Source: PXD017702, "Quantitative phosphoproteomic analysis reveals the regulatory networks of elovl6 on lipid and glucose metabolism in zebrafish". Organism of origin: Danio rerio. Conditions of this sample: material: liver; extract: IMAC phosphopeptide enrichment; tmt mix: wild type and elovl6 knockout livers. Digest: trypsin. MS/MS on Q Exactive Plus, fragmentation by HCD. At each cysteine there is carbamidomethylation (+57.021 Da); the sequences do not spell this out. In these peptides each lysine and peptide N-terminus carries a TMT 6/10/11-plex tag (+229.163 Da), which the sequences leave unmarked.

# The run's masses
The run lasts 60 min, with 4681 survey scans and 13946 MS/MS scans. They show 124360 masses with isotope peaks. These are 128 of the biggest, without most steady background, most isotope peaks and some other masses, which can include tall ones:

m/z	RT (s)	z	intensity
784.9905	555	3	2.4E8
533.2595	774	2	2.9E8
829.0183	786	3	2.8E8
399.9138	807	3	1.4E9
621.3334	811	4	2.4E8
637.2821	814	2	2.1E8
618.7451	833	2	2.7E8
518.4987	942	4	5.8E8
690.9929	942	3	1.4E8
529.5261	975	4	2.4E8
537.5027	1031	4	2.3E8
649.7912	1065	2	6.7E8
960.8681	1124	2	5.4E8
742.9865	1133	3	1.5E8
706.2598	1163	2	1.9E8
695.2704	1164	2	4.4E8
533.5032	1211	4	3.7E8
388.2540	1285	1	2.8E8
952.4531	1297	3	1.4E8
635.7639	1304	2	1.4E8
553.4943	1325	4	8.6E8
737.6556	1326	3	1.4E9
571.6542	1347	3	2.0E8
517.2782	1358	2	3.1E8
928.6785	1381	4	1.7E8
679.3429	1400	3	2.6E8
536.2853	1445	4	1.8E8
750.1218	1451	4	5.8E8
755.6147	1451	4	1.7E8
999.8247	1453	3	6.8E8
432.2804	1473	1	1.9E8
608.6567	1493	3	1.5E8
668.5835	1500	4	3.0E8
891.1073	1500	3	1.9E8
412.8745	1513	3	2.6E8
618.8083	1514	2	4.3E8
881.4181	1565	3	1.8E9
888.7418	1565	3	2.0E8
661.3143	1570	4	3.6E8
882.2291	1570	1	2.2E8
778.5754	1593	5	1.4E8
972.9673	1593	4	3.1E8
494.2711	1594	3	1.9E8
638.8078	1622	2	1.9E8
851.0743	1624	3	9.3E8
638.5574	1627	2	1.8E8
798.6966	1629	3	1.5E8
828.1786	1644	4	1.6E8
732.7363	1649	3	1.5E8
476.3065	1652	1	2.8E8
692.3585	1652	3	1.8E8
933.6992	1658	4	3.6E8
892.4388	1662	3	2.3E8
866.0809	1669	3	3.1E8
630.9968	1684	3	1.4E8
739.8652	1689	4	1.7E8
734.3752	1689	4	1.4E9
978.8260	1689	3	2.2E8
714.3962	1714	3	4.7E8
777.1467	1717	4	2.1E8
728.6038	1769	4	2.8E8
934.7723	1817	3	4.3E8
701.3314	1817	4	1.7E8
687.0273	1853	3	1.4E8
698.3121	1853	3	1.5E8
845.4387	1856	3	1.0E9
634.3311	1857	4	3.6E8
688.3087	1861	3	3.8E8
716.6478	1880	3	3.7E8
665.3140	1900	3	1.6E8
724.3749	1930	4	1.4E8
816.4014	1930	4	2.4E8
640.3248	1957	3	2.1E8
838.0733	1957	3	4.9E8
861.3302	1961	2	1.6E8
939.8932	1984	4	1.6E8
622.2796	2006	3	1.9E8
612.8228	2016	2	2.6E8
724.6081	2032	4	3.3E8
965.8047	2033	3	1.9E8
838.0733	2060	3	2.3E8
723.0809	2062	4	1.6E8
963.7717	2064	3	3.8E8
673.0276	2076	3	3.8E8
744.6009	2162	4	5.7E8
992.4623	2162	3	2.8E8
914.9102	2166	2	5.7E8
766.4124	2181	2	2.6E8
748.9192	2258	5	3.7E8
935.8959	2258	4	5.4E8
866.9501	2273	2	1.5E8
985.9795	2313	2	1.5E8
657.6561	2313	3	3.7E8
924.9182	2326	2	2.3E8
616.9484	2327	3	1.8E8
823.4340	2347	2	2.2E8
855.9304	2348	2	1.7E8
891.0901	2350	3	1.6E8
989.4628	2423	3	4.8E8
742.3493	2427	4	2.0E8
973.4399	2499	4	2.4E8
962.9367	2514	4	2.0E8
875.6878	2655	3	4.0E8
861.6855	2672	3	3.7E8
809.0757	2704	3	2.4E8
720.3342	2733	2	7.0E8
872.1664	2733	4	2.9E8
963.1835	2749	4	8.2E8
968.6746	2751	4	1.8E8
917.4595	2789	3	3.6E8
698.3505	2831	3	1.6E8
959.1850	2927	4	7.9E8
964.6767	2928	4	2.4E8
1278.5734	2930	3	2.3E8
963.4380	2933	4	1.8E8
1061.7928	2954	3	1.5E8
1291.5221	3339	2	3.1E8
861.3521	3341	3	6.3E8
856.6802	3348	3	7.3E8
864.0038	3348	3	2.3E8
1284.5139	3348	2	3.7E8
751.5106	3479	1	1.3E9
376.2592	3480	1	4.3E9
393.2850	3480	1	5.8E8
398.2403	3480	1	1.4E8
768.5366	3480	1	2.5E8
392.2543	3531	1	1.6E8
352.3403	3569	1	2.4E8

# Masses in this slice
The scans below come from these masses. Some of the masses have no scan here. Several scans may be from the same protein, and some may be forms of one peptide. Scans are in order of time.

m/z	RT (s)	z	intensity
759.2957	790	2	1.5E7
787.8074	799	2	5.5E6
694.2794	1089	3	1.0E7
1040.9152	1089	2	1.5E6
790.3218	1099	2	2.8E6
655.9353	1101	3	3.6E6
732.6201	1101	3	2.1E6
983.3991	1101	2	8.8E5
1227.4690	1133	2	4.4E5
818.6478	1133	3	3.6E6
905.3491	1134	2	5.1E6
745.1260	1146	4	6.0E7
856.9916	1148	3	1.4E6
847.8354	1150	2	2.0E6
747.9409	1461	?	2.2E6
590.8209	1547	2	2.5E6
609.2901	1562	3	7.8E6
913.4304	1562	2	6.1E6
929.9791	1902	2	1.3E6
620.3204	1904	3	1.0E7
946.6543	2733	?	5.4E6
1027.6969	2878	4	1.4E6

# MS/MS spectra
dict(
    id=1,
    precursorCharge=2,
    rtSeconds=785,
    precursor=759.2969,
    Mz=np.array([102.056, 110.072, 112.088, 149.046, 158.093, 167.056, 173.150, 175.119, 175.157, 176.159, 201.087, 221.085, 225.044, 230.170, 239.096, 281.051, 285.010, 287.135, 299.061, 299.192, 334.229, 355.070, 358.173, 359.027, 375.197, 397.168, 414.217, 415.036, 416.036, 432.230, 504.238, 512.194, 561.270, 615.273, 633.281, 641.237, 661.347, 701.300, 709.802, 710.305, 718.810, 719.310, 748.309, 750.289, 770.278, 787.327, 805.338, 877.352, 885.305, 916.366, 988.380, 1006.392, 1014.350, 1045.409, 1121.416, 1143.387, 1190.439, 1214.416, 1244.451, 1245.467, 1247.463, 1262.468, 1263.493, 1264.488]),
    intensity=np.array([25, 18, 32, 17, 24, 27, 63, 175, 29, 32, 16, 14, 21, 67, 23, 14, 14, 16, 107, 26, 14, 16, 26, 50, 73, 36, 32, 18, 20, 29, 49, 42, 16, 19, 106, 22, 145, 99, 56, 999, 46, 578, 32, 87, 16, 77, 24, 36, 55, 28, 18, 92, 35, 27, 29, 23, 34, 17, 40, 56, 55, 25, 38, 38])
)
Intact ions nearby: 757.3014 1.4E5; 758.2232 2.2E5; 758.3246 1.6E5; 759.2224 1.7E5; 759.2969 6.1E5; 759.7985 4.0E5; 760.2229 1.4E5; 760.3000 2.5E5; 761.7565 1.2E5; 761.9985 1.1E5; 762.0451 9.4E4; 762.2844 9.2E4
What it could be:
- S[Phospho]DEEDEEAER (secure, 99%)
From: Eukaryotic translation elongation factor 1 delta a (Guanine nucleotide exchange protein) isoform X1 (eef1da, A0A8M6Z1P2)
Annotation: 102.056 is imm(E), 112.088 is imm(R-NH3), 158.093 is y1-NH3, 175.119 is y1, 201.087 is internal EA, 230.170 is intact tag, 287.135 is y2-NH3, 358.173 is y3-NH3, 375.197 is y3, 397.168 is b1, 414.217 is b2-H3PO4, 504.238 is y4, 512.194 is b2, 615.273 is y5-H2O, 633.281 is y5, 641.237 is b3, 710.305 is prec-H3PO4^2, 748.309 is y6, 750.289 is prec-H2O^2, 770.278 is b4, 787.327 is b5-H3PO4, 877.352 is y7, 885.305 is b5, 916.366 is b6-H3PO4, 988.380 is y8-H2O, 1006.392 is y8, 1014.350 is b6, 1045.409 is b7-H3PO4, 1121.416 is y9, 1143.387 is b7, 1214.416 is b8

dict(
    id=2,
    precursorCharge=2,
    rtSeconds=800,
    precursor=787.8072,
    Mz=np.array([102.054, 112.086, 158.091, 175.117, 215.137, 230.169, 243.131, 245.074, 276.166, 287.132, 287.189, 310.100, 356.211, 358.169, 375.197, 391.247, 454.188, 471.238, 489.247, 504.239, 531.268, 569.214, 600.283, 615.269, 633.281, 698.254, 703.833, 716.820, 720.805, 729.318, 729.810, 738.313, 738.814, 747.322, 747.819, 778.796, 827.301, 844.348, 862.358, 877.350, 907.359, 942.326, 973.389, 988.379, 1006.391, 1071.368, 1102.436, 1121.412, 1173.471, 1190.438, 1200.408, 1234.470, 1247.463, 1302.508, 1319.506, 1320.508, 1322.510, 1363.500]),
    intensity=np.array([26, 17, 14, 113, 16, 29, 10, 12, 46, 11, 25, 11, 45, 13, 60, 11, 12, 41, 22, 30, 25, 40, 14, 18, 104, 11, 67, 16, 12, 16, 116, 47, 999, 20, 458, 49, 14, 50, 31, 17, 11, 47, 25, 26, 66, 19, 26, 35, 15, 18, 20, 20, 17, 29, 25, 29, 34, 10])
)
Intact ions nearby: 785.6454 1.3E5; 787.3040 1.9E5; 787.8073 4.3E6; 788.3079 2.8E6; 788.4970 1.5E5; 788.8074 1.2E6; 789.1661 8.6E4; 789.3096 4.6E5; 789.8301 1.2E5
Compared with scan 1, the neutral mass is about 57.02 Da heavier. The peaks in common include scan 1's y1, y3, y4, y5, y7, y8 and y9. Moved by the same mass: scan 1's b1 to 454.188 (b2 here), b2 to 569.214 (b3 here), b3 to 698.254 (b4 here), b4 to 827.301 (b5 here), b5 to 942.326 (b6 here).
What it could be:
- GS[Phospho]DEEDEEAER (secure, 99%)
From: Eukaryotic translation elongation factor 1 delta a (Guanine nucleotide exchange protein) isoform X1 (eef1da, A0A8M6Z1P2)
Annotation: 102.054 is imm(E), 112.086 is imm(R-NH3), 158.091 is y1-NH3, 175.117 is y1, 230.169 is intact tag, 245.074 is internal DE, 287.132 is y2-NH3, 287.189 is b1, 356.211 is b2-H3PO4, 358.169 is y3-NH3, 375.197 is y3, 454.188 is b2, 471.238 is b3-H3PO4, 504.239 is y4, 569.214 is b3, 600.283 is b4-H3PO4, 615.269 is y5-H2O, 633.281 is y5, 698.254 is b4, 729.318 is b5-H3PO4, 738.814 is prec-H3PO4^2, 778.796 is prec-H2O^2, 827.301 is b5, 844.348 is b6-H3PO4, 877.350 is y7, 942.326 is b6, 973.389 is b7-H3PO4, 988.379 is y8-H2O, 1006.391 is y8, 1071.368 is b7, 1102.436 is b8-H3PO4, 1121.412 is y9, 1173.471 is b9-H3PO4, 1190.438 is y10-H3PO4, 1200.408 is b8, 1302.508 is b10-H3PO4

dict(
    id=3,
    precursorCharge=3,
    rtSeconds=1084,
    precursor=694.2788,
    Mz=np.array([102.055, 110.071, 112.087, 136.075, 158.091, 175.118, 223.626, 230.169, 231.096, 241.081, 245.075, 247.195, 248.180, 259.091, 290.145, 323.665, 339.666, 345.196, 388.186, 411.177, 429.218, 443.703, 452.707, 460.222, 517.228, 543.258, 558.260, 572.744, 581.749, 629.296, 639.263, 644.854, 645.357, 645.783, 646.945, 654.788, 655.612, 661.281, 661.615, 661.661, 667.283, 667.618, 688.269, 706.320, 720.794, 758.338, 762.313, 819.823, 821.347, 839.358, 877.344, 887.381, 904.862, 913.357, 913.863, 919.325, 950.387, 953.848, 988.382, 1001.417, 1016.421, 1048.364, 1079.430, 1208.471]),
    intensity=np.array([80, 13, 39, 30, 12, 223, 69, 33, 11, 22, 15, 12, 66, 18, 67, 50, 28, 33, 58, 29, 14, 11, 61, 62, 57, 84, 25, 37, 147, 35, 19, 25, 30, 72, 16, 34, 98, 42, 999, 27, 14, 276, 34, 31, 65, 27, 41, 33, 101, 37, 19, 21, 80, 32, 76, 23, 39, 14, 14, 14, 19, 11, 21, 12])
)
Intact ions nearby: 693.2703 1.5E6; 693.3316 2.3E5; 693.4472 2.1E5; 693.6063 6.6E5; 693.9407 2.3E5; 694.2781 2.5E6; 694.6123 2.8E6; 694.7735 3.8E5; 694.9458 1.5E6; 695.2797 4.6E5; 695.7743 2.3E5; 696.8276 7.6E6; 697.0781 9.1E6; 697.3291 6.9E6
What it could be:
- DDT[Phospho]YDEEEEAERDR (secure, 99%)
From: Glycogen [starch] synthase, liver isoform X1 (gys2, A0AC58J5J7)
Annotation: 102.055 is imm(E), 112.087 is imm(R-NH3), 136.075 is imm(Y), 158.091 is y1-NH3, 175.118 is y1, 223.626 is y3^2, 230.169 is intact tag, 231.096 is internal EE-CO, 241.081 is internal EE-H2O, 245.075 is internal DE, 259.091 is internal EE, 290.145 is y2, 323.665 is y5^2, 345.196 is b1, 388.186 is y6^2, 429.218 is y3-NH3, 443.703 is y7-H2O^2, 452.707 is y7^2, 460.222 is b2, 517.228 is y8^2, 543.258 is b3-H3PO4, 558.260 is y4-NH3, 572.744 is y9-H2O^2, 581.749 is y9^2, 629.296 is y5-NH3, 639.263 is y10^2, 661.615 is prec-H3PO4^3, 688.269 is prec-H2O^3, 706.320 is b4-H3PO4, 720.794 is y11^2, 758.338 is y6-NH3, 762.313 is y12-H3PO4^2, 819.823 is y13-H3PO4^2, 821.347 is b5-H3PO4, 887.381 is y7-NH3, 904.862 is b13-H3PO4^2, 919.325 is b5, 950.387 is b6-H3PO4, 953.848 is b13^2, 1016.421 is y8-NH3, 1048.364 is b6, 1079.430 is b7-H3PO4, 1208.471 is b8-H3PO4

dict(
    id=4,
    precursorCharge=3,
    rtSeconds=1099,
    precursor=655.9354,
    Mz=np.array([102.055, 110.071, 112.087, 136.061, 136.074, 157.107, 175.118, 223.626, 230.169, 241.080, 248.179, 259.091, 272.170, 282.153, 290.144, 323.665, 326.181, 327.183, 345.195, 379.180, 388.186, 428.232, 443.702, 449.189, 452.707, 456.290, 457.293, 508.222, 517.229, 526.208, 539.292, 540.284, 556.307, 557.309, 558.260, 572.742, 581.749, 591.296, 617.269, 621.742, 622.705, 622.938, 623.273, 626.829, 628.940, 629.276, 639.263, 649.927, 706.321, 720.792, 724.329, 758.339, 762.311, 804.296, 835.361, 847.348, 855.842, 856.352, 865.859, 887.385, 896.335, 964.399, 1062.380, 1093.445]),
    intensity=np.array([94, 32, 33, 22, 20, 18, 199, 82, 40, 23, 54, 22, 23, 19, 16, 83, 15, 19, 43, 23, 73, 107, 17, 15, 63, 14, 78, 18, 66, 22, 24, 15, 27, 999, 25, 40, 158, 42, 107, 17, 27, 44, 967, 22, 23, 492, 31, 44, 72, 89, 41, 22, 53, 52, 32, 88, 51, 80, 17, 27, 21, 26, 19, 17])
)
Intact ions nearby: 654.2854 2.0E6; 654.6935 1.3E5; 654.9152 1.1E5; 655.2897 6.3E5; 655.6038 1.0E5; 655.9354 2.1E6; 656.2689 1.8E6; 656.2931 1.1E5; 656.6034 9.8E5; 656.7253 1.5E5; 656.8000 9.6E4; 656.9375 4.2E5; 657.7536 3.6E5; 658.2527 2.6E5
Against scan 3, this peptide measures about 115.03 Da lighter. Shared peaks include that scan's y3^2, y5^2, y6^2, y7^2, y8^2, y9^2, y10^2 and y11^2. Moved by the same mass, divided by the ion's charge: scan 3's b5 to 804.296 (b4 here), b13^2 to 896.335 (b12^2 here).
What it could be:
- DT[Phospho]YDEEEEAERDR (secure, 99%)
From: Glycogen [starch] synthase, liver isoform X1 (gys2, A0AC58J5J7)
Annotation: 102.055 is imm(E), 112.087 is imm(R-NH3), 136.074 is imm(Y), 157.107 is y1-H2O, 175.118 is y1, 223.626 is y3^2, 230.169 is intact tag, 241.080 is internal EE-H2O, 259.091 is internal EE, 290.144 is y2, 323.665 is y5^2, 345.195 is b1, 379.180 is y6-H2O^2, 388.186 is y6^2, 428.232 is b2-H3PO4, 443.702 is y7-H2O^2, 452.707 is y7^2, 508.222 is y8-H2O^2, 517.229 is y8^2, 526.208 is b2, 558.260 is y4-NH3, 572.742 is y9-H2O^2, 581.749 is y9^2, 591.296 is b3-H3PO4, 623.273 is prec-H3PO4^3, 639.263 is y10^2, 649.927 is prec-H2O^3, 706.321 is b4-H3PO4, 720.792 is y11^2, 758.339 is y6-NH3, 762.311 is y12-H3PO4^2, 804.296 is b4, 835.361 is b5-H3PO4, 847.348 is b12-H3PO4^2, 887.385 is y7-NH3, 896.335 is b12^2, 964.399 is b6-H3PO4, 1062.380 is b6, 1093.445 is b7-H3PO4

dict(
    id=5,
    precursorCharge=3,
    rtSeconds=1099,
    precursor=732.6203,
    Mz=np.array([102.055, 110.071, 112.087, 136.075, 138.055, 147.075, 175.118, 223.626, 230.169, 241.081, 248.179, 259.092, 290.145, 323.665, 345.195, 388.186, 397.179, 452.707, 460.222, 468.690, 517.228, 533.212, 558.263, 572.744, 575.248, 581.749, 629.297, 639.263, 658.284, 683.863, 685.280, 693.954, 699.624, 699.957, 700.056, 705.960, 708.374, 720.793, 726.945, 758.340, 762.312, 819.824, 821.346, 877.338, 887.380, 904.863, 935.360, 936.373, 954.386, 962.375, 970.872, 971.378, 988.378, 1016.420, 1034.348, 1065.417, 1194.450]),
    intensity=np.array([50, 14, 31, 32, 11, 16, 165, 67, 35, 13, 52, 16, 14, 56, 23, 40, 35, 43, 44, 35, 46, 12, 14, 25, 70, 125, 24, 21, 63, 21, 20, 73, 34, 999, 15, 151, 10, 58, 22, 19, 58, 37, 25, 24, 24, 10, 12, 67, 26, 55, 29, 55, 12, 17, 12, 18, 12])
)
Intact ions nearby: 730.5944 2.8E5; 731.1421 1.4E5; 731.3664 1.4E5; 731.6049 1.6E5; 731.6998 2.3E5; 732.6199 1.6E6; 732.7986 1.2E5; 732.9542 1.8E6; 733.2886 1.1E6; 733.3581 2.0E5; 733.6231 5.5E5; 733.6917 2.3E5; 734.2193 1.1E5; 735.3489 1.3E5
Compared with scan 3, this peptide measures about 115.02 Da heavier. Shared peaks include that scan's y3^2, y5^2, y6^2, y7^2, y8^2, y9^2, y10^2 and y11^2. Moved by the same mass: that scan's b5 to 1034.348 (b6 here).
What it could be:
- DDDT[Phospho]YDEEEEAERDR (secure, 99%)
From: Glycogen [starch] synthase, liver isoform X1 (gys2, A0AC58J5J7)
Annotation: 102.055 is imm(E), 112.087 is imm(R-NH3), 136.075 is imm(Y), 175.118 is y1, 223.626 is y3^2, 230.169 is intact tag, 241.081 is internal EE-H2O, 259.092 is internal EE, 290.145 is y2, 323.665 is y5^2, 345.195 is b1, 388.186 is y6^2, 452.707 is y7^2, 460.222 is b2, 517.228 is y8^2, 558.263 is y4-NH3, 572.744 is y9-H2O^2, 575.248 is b3, 581.749 is y9^2, 629.297 is y5-NH3, 639.263 is y10^2, 658.284 is b4-H3PO4, 699.957 is prec-H3PO4^3, 720.793 is y11^2, 726.945 is prec-NH3^3, 758.340 is y6-NH3, 762.312 is y12-H3PO4^2, 819.824 is y13-H3PO4^2, 821.346 is b5-H3PO4, 877.338 is y14-H3PO4^2, 887.380 is y7-NH3, 904.863 is b13-H3PO4^2, 936.373 is b6-H3PO4, 962.375 is b14-H3PO4^2, 1016.420 is y8-NH3, 1034.348 is b6, 1065.417 is b7-H3PO4, 1194.450 is b8-H3PO4

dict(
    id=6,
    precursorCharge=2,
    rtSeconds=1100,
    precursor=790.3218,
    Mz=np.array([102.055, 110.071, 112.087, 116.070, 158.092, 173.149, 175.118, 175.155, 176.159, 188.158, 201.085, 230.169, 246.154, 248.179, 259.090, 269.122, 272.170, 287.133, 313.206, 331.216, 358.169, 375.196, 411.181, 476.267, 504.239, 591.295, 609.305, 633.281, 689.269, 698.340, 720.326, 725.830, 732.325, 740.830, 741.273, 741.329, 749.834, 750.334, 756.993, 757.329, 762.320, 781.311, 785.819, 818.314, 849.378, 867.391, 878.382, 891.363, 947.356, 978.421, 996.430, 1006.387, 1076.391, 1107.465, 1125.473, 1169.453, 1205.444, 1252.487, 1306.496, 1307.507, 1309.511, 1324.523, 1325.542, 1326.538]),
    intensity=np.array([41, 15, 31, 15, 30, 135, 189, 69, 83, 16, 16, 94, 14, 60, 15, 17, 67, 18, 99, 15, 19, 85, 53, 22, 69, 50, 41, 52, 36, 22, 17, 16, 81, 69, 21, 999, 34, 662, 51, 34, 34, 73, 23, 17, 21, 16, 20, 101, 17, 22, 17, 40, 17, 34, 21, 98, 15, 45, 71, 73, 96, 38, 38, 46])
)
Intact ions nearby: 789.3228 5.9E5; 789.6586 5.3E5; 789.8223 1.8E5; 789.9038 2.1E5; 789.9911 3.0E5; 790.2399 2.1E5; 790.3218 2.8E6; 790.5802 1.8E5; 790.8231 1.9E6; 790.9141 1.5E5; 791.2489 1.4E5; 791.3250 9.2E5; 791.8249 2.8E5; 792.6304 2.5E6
What it could be:
- T[Phospho]YDEEEEAER (secure, 99%)
From: Glycogen [starch] synthase, liver isoform X1 (gys2, A0AC58J5J7)
Annotation: 102.055 is imm(E), 112.087 is imm(R-NH3), 158.092 is y1-NH3, 175.118 is y1, 201.085 is internal EA, 230.169 is intact tag, 259.090 is internal EE, 287.133 is y2-NH3, 358.169 is y3-NH3, 375.196 is y3, 411.181 is b1, 476.267 is b2-H3PO4, 504.239 is y4, 591.295 is b3-H3PO4, 633.281 is y5, 689.269 is b3, 741.329 is prec-H3PO4^2, 762.320 is y6, 781.311 is prec-H2O^2, 818.314 is b4, 849.378 is b5-H3PO4, 891.363 is y7, 947.356 is b5, 978.421 is b6-H3PO4, 1006.387 is y8, 1076.391 is b6, 1107.465 is b7-H3PO4, 1169.453 is y9, 1205.444 is b7

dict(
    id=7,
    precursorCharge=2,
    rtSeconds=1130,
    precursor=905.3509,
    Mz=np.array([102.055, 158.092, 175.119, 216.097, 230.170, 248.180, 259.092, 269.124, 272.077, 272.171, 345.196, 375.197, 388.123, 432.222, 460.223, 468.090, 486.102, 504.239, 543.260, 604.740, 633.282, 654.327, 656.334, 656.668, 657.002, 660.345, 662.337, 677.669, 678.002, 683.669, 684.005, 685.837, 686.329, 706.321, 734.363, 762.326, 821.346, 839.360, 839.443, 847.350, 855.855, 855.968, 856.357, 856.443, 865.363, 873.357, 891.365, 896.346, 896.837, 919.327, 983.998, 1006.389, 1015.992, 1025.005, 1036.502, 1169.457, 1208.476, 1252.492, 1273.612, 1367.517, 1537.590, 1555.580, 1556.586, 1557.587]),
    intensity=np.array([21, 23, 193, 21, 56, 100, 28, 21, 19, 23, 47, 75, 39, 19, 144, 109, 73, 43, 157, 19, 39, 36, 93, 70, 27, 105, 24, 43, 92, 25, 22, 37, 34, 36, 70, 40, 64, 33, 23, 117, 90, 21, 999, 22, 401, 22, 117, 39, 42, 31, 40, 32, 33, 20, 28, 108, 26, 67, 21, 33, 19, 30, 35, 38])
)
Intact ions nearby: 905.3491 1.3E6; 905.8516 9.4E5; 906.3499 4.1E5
Relative to scan 6, the neutral mass is about 230.06 Da heavier. The peaks in common include scan 6's y1, y3, y4, y5, y6, y7, y8 and y9. Shifted by that mass: that scan's b3 to 919.327 (b5 here).
What it could be:
- DDT[Phospho]YDEEEEAER (secure, 99%)
From: Glycogen [starch] synthase, liver isoform X1 (gys2, A0AC58J5J7)
Annotation: 102.055 is imm(E), 158.092 is y1-NH3, 175.119 is y1, 230.170 is intact tag, 259.092 is internal EE, 345.196 is b1, 375.197 is y3, 460.223 is b2, 504.239 is y4, 543.260 is b3-H3PO4, 633.282 is y5, 706.321 is b4-H3PO4, 762.326 is y6, 821.346 is b5-H3PO4, 856.357 is prec-H3PO4^2, 873.357 is y7-H2O, 891.365 is y7, 896.346 is prec-H2O^2, 896.837 is prec-NH3^2, 919.327 is b5, 1006.389 is y8, 1169.457 is y9, 1208.476 is b8-H3PO4, 1252.492 is y10-H3PO4, 1367.517 is y11-H3PO4, 1537.590 is b11-H3PO4

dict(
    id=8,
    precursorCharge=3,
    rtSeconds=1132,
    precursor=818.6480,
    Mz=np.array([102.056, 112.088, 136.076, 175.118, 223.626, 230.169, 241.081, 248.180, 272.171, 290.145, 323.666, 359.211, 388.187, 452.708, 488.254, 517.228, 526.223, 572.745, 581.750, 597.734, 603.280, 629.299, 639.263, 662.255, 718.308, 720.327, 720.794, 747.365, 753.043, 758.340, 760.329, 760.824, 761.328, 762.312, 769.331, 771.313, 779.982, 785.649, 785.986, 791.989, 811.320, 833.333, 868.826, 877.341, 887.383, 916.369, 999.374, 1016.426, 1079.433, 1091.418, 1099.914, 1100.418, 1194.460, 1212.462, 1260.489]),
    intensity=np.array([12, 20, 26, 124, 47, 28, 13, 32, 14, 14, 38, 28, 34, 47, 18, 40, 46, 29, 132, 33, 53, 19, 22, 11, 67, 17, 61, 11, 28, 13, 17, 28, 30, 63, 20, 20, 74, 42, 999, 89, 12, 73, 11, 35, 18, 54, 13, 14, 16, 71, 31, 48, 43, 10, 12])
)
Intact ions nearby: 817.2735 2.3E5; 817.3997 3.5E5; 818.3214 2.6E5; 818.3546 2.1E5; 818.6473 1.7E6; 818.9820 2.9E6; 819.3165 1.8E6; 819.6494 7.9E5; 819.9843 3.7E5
Compared with scan 5, the neutral mass is about 258.08 Da heavier. The peaks in common include scan 5's y3^2, y5^2, y6^2, y7^2, y8^2, y9^2, y10^2 and y11^2. Shifted by that mass: that scan's b1 to 603.280 (b3 here), b2 to 718.308 (b4 here), b3 to 833.333 (b5 here).
What it could be:
- EEDDDT[Phospho]YDEEEEAERDR (secure, 99%)
From: Glycogen [starch] synthase, liver isoform X1 (gys2, A0AC58J5J7)
Annotation: 102.056 is imm(E), 112.088 is imm(R-NH3), 136.076 is imm(Y), 175.118 is y1, 223.626 is y3^2, 230.169 is intact tag, 290.145 is y2, 323.666 is y5^2, 359.211 is b1, 388.187 is y6^2, 452.708 is y7^2, 488.254 is b2, 517.228 is y8^2, 572.745 is y9-H2O^2, 581.750 is y9^2, 603.280 is b3, 629.299 is y5-NH3, 639.263 is y10^2, 718.308 is b4, 720.794 is y11^2, 758.340 is y6-NH3, 762.312 is y12-H3PO4^2, 785.986 is prec-H3PO4^3, 833.333 is b5, 877.341 is y14-H3PO4^2, 887.383 is y7-NH3, 916.369 is b6-H3PO4, 999.374 is y16-H3PO4^2, 1016.426 is y8-NH3, 1079.433 is b7-H3PO4, 1091.418 is b16-H3PO4^2, 1194.460 is b8-H3PO4, 1260.489 is y10-NH3

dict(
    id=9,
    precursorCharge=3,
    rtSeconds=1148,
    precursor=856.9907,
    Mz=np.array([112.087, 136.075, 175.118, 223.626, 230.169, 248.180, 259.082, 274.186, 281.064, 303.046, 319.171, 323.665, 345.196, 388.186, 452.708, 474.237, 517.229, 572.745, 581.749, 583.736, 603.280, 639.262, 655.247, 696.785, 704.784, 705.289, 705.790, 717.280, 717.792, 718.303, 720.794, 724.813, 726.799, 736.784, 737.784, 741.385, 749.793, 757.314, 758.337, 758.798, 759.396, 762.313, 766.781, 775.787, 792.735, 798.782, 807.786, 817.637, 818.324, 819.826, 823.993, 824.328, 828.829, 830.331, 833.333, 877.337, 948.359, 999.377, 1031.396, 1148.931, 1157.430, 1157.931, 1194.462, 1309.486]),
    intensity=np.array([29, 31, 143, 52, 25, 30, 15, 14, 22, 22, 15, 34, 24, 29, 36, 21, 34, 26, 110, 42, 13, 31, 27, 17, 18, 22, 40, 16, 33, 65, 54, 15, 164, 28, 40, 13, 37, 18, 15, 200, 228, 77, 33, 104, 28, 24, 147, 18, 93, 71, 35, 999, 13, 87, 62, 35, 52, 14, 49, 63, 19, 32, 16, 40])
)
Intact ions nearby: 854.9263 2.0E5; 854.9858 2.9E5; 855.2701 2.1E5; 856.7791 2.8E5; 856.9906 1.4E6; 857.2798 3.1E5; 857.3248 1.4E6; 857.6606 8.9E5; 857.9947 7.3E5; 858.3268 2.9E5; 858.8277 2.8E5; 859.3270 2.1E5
Relative to scan 8, this peptide measures about 115.03 Da heavier. Shared peaks include that scan's y3^2, y5^2, y6^2, y7^2, y8^2, y9^2, y10^2 and y11^2. Shifted by that mass: scan 8's b1 to 474.237 (b2 here), b2 to 603.280 (b3 here), b3 to 718.303 (b4 here), b4 to 833.333 (b5 here), b5 to 948.359 (b6 here).
What it could be:
- DEEDDDT[Phospho]YDEEEEAERDR (secure, 99%)
From: Glycogen [starch] synthase, liver isoform X1 (gys2, A0AC58J5J7)
Annotation: 112.087 is imm(R-NH3), 136.075 is imm(Y), 175.118 is y1, 223.626 is y3^2, 230.169 is intact tag, 323.665 is y5^2, 345.196 is b1, 388.186 is y6^2, 452.708 is y7^2, 474.237 is b2, 517.229 is y8^2, 572.745 is y9-H2O^2, 581.749 is y9^2, 603.280 is b3, 639.262 is y10^2, 718.303 is b4, 720.794 is y11^2, 758.337 is y6-NH3, 762.313 is y12-H3PO4^2, 819.826 is y13-H3PO4^2, 824.328 is prec-H3PO4^3, 833.333 is b5, 877.337 is y14-H3PO4^2, 948.359 is b6, 999.377 is y16-H3PO4^2, 1031.396 is b7-H3PO4, 1148.931 is b17-H3PO4^2, 1194.462 is b8-H3PO4, 1309.486 is b9-H3PO4

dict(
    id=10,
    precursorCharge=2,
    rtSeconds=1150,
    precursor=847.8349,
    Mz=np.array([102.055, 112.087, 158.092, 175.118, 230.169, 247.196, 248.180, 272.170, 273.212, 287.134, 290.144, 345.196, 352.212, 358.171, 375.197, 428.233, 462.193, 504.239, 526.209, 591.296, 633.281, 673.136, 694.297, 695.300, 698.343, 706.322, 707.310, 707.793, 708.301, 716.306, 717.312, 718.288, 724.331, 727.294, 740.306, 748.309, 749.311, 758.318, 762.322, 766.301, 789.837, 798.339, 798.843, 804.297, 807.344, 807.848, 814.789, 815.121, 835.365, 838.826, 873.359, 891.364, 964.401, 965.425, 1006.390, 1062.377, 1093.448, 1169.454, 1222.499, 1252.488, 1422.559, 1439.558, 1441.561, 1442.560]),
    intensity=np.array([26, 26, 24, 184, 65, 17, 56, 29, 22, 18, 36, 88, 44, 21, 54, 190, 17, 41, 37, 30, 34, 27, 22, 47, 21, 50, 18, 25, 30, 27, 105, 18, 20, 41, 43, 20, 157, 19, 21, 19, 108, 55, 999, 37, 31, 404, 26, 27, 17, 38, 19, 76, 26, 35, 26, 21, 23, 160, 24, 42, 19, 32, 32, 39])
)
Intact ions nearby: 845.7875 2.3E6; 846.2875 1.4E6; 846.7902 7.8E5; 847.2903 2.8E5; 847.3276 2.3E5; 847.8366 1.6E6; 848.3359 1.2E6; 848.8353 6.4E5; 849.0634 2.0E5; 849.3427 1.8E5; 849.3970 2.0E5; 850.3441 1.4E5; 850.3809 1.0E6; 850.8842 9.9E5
Against scan 6, this peptide measures about 115.03 Da heavier. Recurring here: scan 6's y1, y3, y4, y5, y6, y7, y8 and y9. Shifted by that mass: that scan's b1 to 526.209 (b2 here), b3 to 804.297 (b4 here), b5 to 1062.377 (b6 here).
What it could be:
- DT[Phospho]YDEEEEAER (secure, 99%)
From: Glycogen [starch] synthase, liver isoform X1 (gys2, A0AC58J5J7)
Annotation: 102.055 is imm(E), 112.087 is imm(R-NH3), 158.092 is y1-NH3, 175.118 is y1, 230.169 is intact tag, 287.134 is y2-NH3, 345.196 is b1, 358.171 is y3-NH3, 375.197 is y3, 428.233 is b2-H3PO4, 504.239 is y4, 526.209 is b2, 591.296 is b3-H3PO4, 633.281 is y5, 706.322 is b4-H3PO4, 762.322 is y6, 798.843 is prec-H3PO4^2, 804.297 is b4, 835.365 is b5-H3PO4, 838.826 is prec-H2O^2, 873.359 is y7-H2O, 891.364 is y7, 964.401 is b6-H3PO4, 1006.390 is y8, 1062.377 is b6, 1093.448 is b7-H3PO4, 1169.454 is y9, 1222.499 is b8-H3PO4, 1252.488 is y10-H3PO4, 1422.559 is b10-H3PO4

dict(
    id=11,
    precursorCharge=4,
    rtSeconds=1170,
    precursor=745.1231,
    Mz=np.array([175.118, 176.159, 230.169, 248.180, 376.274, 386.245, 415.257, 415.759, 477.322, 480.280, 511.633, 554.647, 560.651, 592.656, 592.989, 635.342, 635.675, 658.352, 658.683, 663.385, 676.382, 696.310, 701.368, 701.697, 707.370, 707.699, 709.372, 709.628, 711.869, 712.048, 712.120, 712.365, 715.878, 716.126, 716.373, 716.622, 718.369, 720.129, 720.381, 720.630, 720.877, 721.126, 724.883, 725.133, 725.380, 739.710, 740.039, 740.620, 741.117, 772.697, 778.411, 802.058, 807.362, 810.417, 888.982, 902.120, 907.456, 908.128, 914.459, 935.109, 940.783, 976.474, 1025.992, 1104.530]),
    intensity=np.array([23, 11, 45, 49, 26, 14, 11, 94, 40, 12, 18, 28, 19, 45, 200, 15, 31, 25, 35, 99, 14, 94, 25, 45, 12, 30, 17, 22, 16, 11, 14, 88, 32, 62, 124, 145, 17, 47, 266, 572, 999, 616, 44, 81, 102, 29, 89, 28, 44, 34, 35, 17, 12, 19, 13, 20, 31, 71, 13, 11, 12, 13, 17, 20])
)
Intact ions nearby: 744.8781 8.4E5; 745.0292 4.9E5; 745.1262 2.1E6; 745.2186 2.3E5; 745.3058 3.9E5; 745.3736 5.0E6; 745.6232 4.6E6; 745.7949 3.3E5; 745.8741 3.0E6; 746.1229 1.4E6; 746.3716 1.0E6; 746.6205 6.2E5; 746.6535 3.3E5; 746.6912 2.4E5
What it could be:
- GKADESKEENQS[Phospho]EN[Deamidated]GETK (favoured, 70%)
From: High mobility group nucleosomal binding domain 7 isoform X1 (hmgn7, E9QI01), if the peptide is right
Annotation: 230.169 is intact tag, 376.274 is y1, 415.759 is b4^2, 477.322 is y2, 480.280 is b5^2, 511.633 is b8^3, 554.647 is b9^3, 592.656 is b10^3, 635.342 is b11^3, 635.675 is b11^3 M+1, 663.385 is y4, 720.630 is prec-H3PO4^4, 720.877 is prec-H3PO4^4 M+1, 721.126 is prec-H3PO4^4 M+2, 740.620 is prec-H2O^4, 778.411 is y5, 907.456 is y6, 976.474 is y7-H3PO4, 1104.530 is y8-H3PO4

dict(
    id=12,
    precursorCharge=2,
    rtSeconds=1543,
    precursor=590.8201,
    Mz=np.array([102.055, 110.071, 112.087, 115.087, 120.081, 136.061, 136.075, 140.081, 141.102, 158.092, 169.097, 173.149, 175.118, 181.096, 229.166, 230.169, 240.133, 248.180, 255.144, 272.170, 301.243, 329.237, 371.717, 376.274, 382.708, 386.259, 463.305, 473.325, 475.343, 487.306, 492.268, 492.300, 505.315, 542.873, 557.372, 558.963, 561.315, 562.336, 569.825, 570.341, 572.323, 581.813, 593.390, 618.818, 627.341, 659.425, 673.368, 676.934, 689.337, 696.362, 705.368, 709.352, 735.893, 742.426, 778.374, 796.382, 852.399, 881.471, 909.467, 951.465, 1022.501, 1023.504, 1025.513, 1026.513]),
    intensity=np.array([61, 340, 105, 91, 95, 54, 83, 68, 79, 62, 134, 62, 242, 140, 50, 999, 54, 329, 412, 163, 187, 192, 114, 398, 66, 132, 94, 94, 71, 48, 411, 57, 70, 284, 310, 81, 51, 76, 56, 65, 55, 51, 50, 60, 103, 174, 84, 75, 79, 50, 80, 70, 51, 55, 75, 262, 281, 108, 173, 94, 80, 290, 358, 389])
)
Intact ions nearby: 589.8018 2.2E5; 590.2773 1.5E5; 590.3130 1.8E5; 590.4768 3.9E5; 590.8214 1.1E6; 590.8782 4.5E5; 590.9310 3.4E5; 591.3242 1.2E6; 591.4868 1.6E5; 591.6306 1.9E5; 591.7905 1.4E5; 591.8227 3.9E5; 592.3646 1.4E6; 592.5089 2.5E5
What it could be:
- VYGCSLPR (secure, 99%)
From: G patch domain-containing 1 (gpatch1, G1K2G6)
Annotation: 112.087 is imm(R-NH3), 136.075 is imm(Y), 158.092 is y1-NH3, 175.118 is y1, 230.169 is intact tag, 255.144 is y2-NH3, 272.170 is y2, 301.243 is a1, 329.237 is b1, 492.300 is b2, 581.813 is prec-H2O^2, 689.337 is y6, 709.352 is b4, 778.374 is b5-H2O, 796.382 is b5, 852.399 is y7, 881.471 is a6, 909.467 is b6

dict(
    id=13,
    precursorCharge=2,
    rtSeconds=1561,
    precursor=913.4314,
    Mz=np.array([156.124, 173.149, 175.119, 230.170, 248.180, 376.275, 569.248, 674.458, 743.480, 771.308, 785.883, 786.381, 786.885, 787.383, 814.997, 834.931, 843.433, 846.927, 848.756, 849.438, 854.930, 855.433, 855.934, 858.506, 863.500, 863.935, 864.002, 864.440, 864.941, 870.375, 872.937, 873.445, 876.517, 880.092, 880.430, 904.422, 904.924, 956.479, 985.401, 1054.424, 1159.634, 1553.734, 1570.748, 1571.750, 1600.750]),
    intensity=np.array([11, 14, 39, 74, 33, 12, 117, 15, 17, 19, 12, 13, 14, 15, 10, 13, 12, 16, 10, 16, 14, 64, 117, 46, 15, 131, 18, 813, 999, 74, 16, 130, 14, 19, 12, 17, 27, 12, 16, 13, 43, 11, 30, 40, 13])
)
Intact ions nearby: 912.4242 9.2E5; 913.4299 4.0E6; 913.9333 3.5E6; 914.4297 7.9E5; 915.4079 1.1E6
What it could be:
- SKS[Phospho]DVSDCFSR (secure, 98%)
From: Protein FAM110A (fam110a, A0AC58GC58)
Annotation: 175.119 is y1, 230.170 is intact tag, 569.248 is y4, 674.458 is b2, 743.480 is b3-H3PO4, 771.308 is y6, 858.506 is b4-H3PO4, 864.440 is prec-H3PO4^2, 864.941 is prec-H3PO4^2 M+1, 870.375 is y7, 904.422 is prec-H2O^2, 904.924 is prec-NH3^2, 956.479 is b4, 985.401 is y8, 1054.424 is y9-H3PO4, 1159.634 is b7-H3PO4

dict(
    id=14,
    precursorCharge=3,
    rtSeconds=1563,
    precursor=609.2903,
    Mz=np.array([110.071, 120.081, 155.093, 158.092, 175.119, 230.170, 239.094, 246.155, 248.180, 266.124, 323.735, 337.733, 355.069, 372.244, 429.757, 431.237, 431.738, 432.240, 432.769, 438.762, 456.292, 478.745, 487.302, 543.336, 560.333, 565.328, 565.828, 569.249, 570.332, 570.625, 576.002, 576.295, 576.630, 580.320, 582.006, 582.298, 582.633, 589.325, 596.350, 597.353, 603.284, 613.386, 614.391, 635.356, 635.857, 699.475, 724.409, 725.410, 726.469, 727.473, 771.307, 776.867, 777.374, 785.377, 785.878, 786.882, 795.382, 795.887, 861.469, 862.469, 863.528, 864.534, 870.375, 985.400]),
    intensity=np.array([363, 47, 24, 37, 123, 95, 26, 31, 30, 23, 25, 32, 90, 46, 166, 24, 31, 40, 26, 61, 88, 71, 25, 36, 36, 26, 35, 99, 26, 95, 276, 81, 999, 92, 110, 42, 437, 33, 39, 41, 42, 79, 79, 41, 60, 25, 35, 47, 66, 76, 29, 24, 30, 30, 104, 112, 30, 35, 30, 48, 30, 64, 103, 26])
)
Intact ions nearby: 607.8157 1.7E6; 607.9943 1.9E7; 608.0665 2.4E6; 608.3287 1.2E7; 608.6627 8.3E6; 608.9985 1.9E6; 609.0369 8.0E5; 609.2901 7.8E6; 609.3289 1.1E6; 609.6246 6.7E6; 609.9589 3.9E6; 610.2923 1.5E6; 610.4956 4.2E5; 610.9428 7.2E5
The same neutral mass as scan 13, at another charge and at about the same time. Shared peaks include scan 13's y1, y4, y6, y7 and y8.
What it could be:
- SKS[Phospho]DVSDCFSR (probable, 85%)
- S[Phospho]KSDVSDCFSR (outside chance, 10%)
Positional isomers that this scan does not fully resolve.
From: Protein FAM110A (fam110a, A0AC58GC58)
Annotation for the first candidate: 120.081 is imm(F), 158.092 is y1-NH3, 175.119 is y1, 230.170 is intact tag, 337.733 is b2^2, 372.244 is b3-H3PO4^2, 429.757 is b4-H3PO4^2, 478.745 is b4^2, 569.249 is y4, 576.630 is prec-H3PO4^3, 580.320 is b7-H3PO4^2, 603.284 is prec-H2O^3, 771.307 is y6, 870.375 is y7, 985.400 is y8

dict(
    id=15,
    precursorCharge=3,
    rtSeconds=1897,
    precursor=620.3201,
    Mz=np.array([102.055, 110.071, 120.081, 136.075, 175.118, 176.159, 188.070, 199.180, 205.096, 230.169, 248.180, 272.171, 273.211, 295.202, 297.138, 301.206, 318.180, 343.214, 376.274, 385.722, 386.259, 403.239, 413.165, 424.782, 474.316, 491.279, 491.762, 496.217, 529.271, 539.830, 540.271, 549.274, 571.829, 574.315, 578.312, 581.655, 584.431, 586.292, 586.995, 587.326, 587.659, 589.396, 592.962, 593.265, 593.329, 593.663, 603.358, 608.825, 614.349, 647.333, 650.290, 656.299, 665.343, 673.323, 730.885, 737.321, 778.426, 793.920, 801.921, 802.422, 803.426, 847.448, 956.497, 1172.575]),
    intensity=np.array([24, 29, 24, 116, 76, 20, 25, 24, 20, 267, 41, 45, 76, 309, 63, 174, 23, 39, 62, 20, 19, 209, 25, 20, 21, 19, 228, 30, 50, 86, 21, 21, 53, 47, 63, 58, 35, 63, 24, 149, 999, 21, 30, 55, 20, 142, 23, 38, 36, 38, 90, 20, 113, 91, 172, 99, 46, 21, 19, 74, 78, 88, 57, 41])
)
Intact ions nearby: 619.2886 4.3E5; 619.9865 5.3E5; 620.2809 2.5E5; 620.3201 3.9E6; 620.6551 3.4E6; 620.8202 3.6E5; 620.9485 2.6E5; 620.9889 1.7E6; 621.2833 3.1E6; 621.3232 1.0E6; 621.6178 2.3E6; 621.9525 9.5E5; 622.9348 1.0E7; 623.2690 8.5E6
What it could be:
- APFS[Phospho]VGADTDGKR (secure, 99%)
From: Glycogen [starch] synthase, liver isoform X1 (gys2, A0AC58J5J7)
Annotation: 120.081 is imm(F), 175.118 is y1, 230.169 is intact tag, 273.211 is a1, 295.202 is y3^2, 301.206 is b1, 403.239 is y5^2, 574.315 is y9^2, 587.659 is prec-H3PO4^3, 589.396 is y3, 608.825 is y10-H3PO4^2, 614.349 is b4-H3PO4, 730.885 is y12-H3PO4^2, 956.497 is b8-H3PO4, 1172.575 is b10-H3PO4

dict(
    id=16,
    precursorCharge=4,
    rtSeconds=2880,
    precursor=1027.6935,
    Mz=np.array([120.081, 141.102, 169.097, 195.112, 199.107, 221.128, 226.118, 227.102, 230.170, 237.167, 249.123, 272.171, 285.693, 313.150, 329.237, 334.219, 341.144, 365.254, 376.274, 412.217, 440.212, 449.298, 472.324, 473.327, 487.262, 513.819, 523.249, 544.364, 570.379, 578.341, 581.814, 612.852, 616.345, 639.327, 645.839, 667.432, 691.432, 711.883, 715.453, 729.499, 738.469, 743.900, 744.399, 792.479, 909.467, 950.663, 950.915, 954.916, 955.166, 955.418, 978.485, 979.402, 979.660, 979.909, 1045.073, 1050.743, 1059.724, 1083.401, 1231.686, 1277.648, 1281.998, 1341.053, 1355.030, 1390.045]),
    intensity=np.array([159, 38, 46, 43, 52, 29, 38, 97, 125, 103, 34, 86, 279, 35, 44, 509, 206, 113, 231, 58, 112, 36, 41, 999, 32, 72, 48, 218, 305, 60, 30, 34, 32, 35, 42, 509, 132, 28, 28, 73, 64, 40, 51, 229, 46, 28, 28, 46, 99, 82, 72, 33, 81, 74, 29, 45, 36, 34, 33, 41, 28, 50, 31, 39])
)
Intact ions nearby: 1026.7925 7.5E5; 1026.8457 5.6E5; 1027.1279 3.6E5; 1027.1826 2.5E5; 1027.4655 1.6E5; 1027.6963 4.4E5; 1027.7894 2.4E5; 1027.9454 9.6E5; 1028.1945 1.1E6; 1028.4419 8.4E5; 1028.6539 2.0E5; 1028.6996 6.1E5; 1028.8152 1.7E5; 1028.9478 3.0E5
What it could be:
- VYGCSLPRN[Deamidated]GS[Phospho]EES[Phospho]EEDDDEFAPENVTFAPK (probable, 90%)
From: G patch domain-containing 1 (gpatch1, G1K2G6)
Annotation: 120.081 is imm(F), 230.170 is intact tag, 237.167 is y2^2, 329.237 is b1, 341.144 is internal PEN, 376.274 is y1, 440.212 is internal PENV, 473.327 is y2, 544.364 is y3, 581.814 is b8^2, 616.345 is y9^2, 639.327 is b9^2, 691.432 is y4, 792.479 is y5, 909.467 is b6, 979.402 is b15-H3PO4^2, 979.909 is b15-H3PO4^2 M+1, 1231.686 is y9, 1277.648 is b9, 1390.045 is b22-H3PO4^2

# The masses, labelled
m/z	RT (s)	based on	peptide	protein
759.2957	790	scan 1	S[Phospho]DEEDEEAER	eef1da
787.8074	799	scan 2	GS[Phospho]DEEDEEAER	eef1da
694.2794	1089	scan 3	DDT[Phospho]YDEEEEAERDR	gys2
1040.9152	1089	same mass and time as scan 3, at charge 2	DDT[Phospho]YDEEEEAERDR	gys2
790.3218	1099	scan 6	T[Phospho]YDEEEEAER	gys2
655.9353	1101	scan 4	DT[Phospho]YDEEEEAERDR	gys2
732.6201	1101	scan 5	DDDT[Phospho]YDEEEEAERDR	gys2
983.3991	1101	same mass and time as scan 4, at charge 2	DT[Phospho]YDEEEEAERDR	gys2
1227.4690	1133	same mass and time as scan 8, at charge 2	EEDDDT[Phospho]YDEEEEAERDR	gys2
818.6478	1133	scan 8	EEDDDT[Phospho]YDEEEEAERDR	gys2
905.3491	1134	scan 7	DDT[Phospho]YDEEEEAER	gys2
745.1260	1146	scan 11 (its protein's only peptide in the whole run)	GKADESKEENQS[Phospho]EN[Deamidated]GETK (uncertain)	hmgn7, if the peptide is right (rests on one peptide)
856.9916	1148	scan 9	DEEDDDT[Phospho]YDEEEEAERDR	gys2
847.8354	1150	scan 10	DT[Phospho]YDEEEEAER	gys2
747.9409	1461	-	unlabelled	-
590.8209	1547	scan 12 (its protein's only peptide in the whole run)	VYGCSLPR	gpatch1 (rests on one peptide)
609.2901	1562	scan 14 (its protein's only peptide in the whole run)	SKS[Phospho]DVSDCFSR (site uncertain)	fam110a (rests on one peptide)
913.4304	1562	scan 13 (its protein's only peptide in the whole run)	SKS[Phospho]DVSDCFSR	fam110a (rests on one peptide)
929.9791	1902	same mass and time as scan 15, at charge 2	APFS[Phospho]VGADTDGKR	gys2
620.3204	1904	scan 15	APFS[Phospho]VGADTDGKR	gys2
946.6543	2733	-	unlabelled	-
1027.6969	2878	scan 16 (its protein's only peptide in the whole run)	VYGCSLPRN[Deamidated]GS[Phospho]EES[Phospho]EEDDDEFAPENVTFAPK	gpatch1 (rests on one peptide)

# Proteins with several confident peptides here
- Scans 1 and 2: 2 peptides of Eukaryotic translation elongation factor 1 delta a (Guanine nucleotide exchange protein) isoform X1 (eef1da, A0A8M6Z1P2). These scans cover residues 345-355 of its 463 residues.
- Scans 3, 4, 5, 6, 7, 8, 9, 10 and 15: 9 peptides of Glycogen [starch] synthase, liver isoform X1 (gys2, A0AC58J5J7). These scans cover residues 659-676 and 681-693 of its 701 residues.
- Scans 12 and 16: 2 peptides of G patch domain-containing 1 (gpatch1, G1K2G6). These scans cover residues 187-217 of its 975 residues.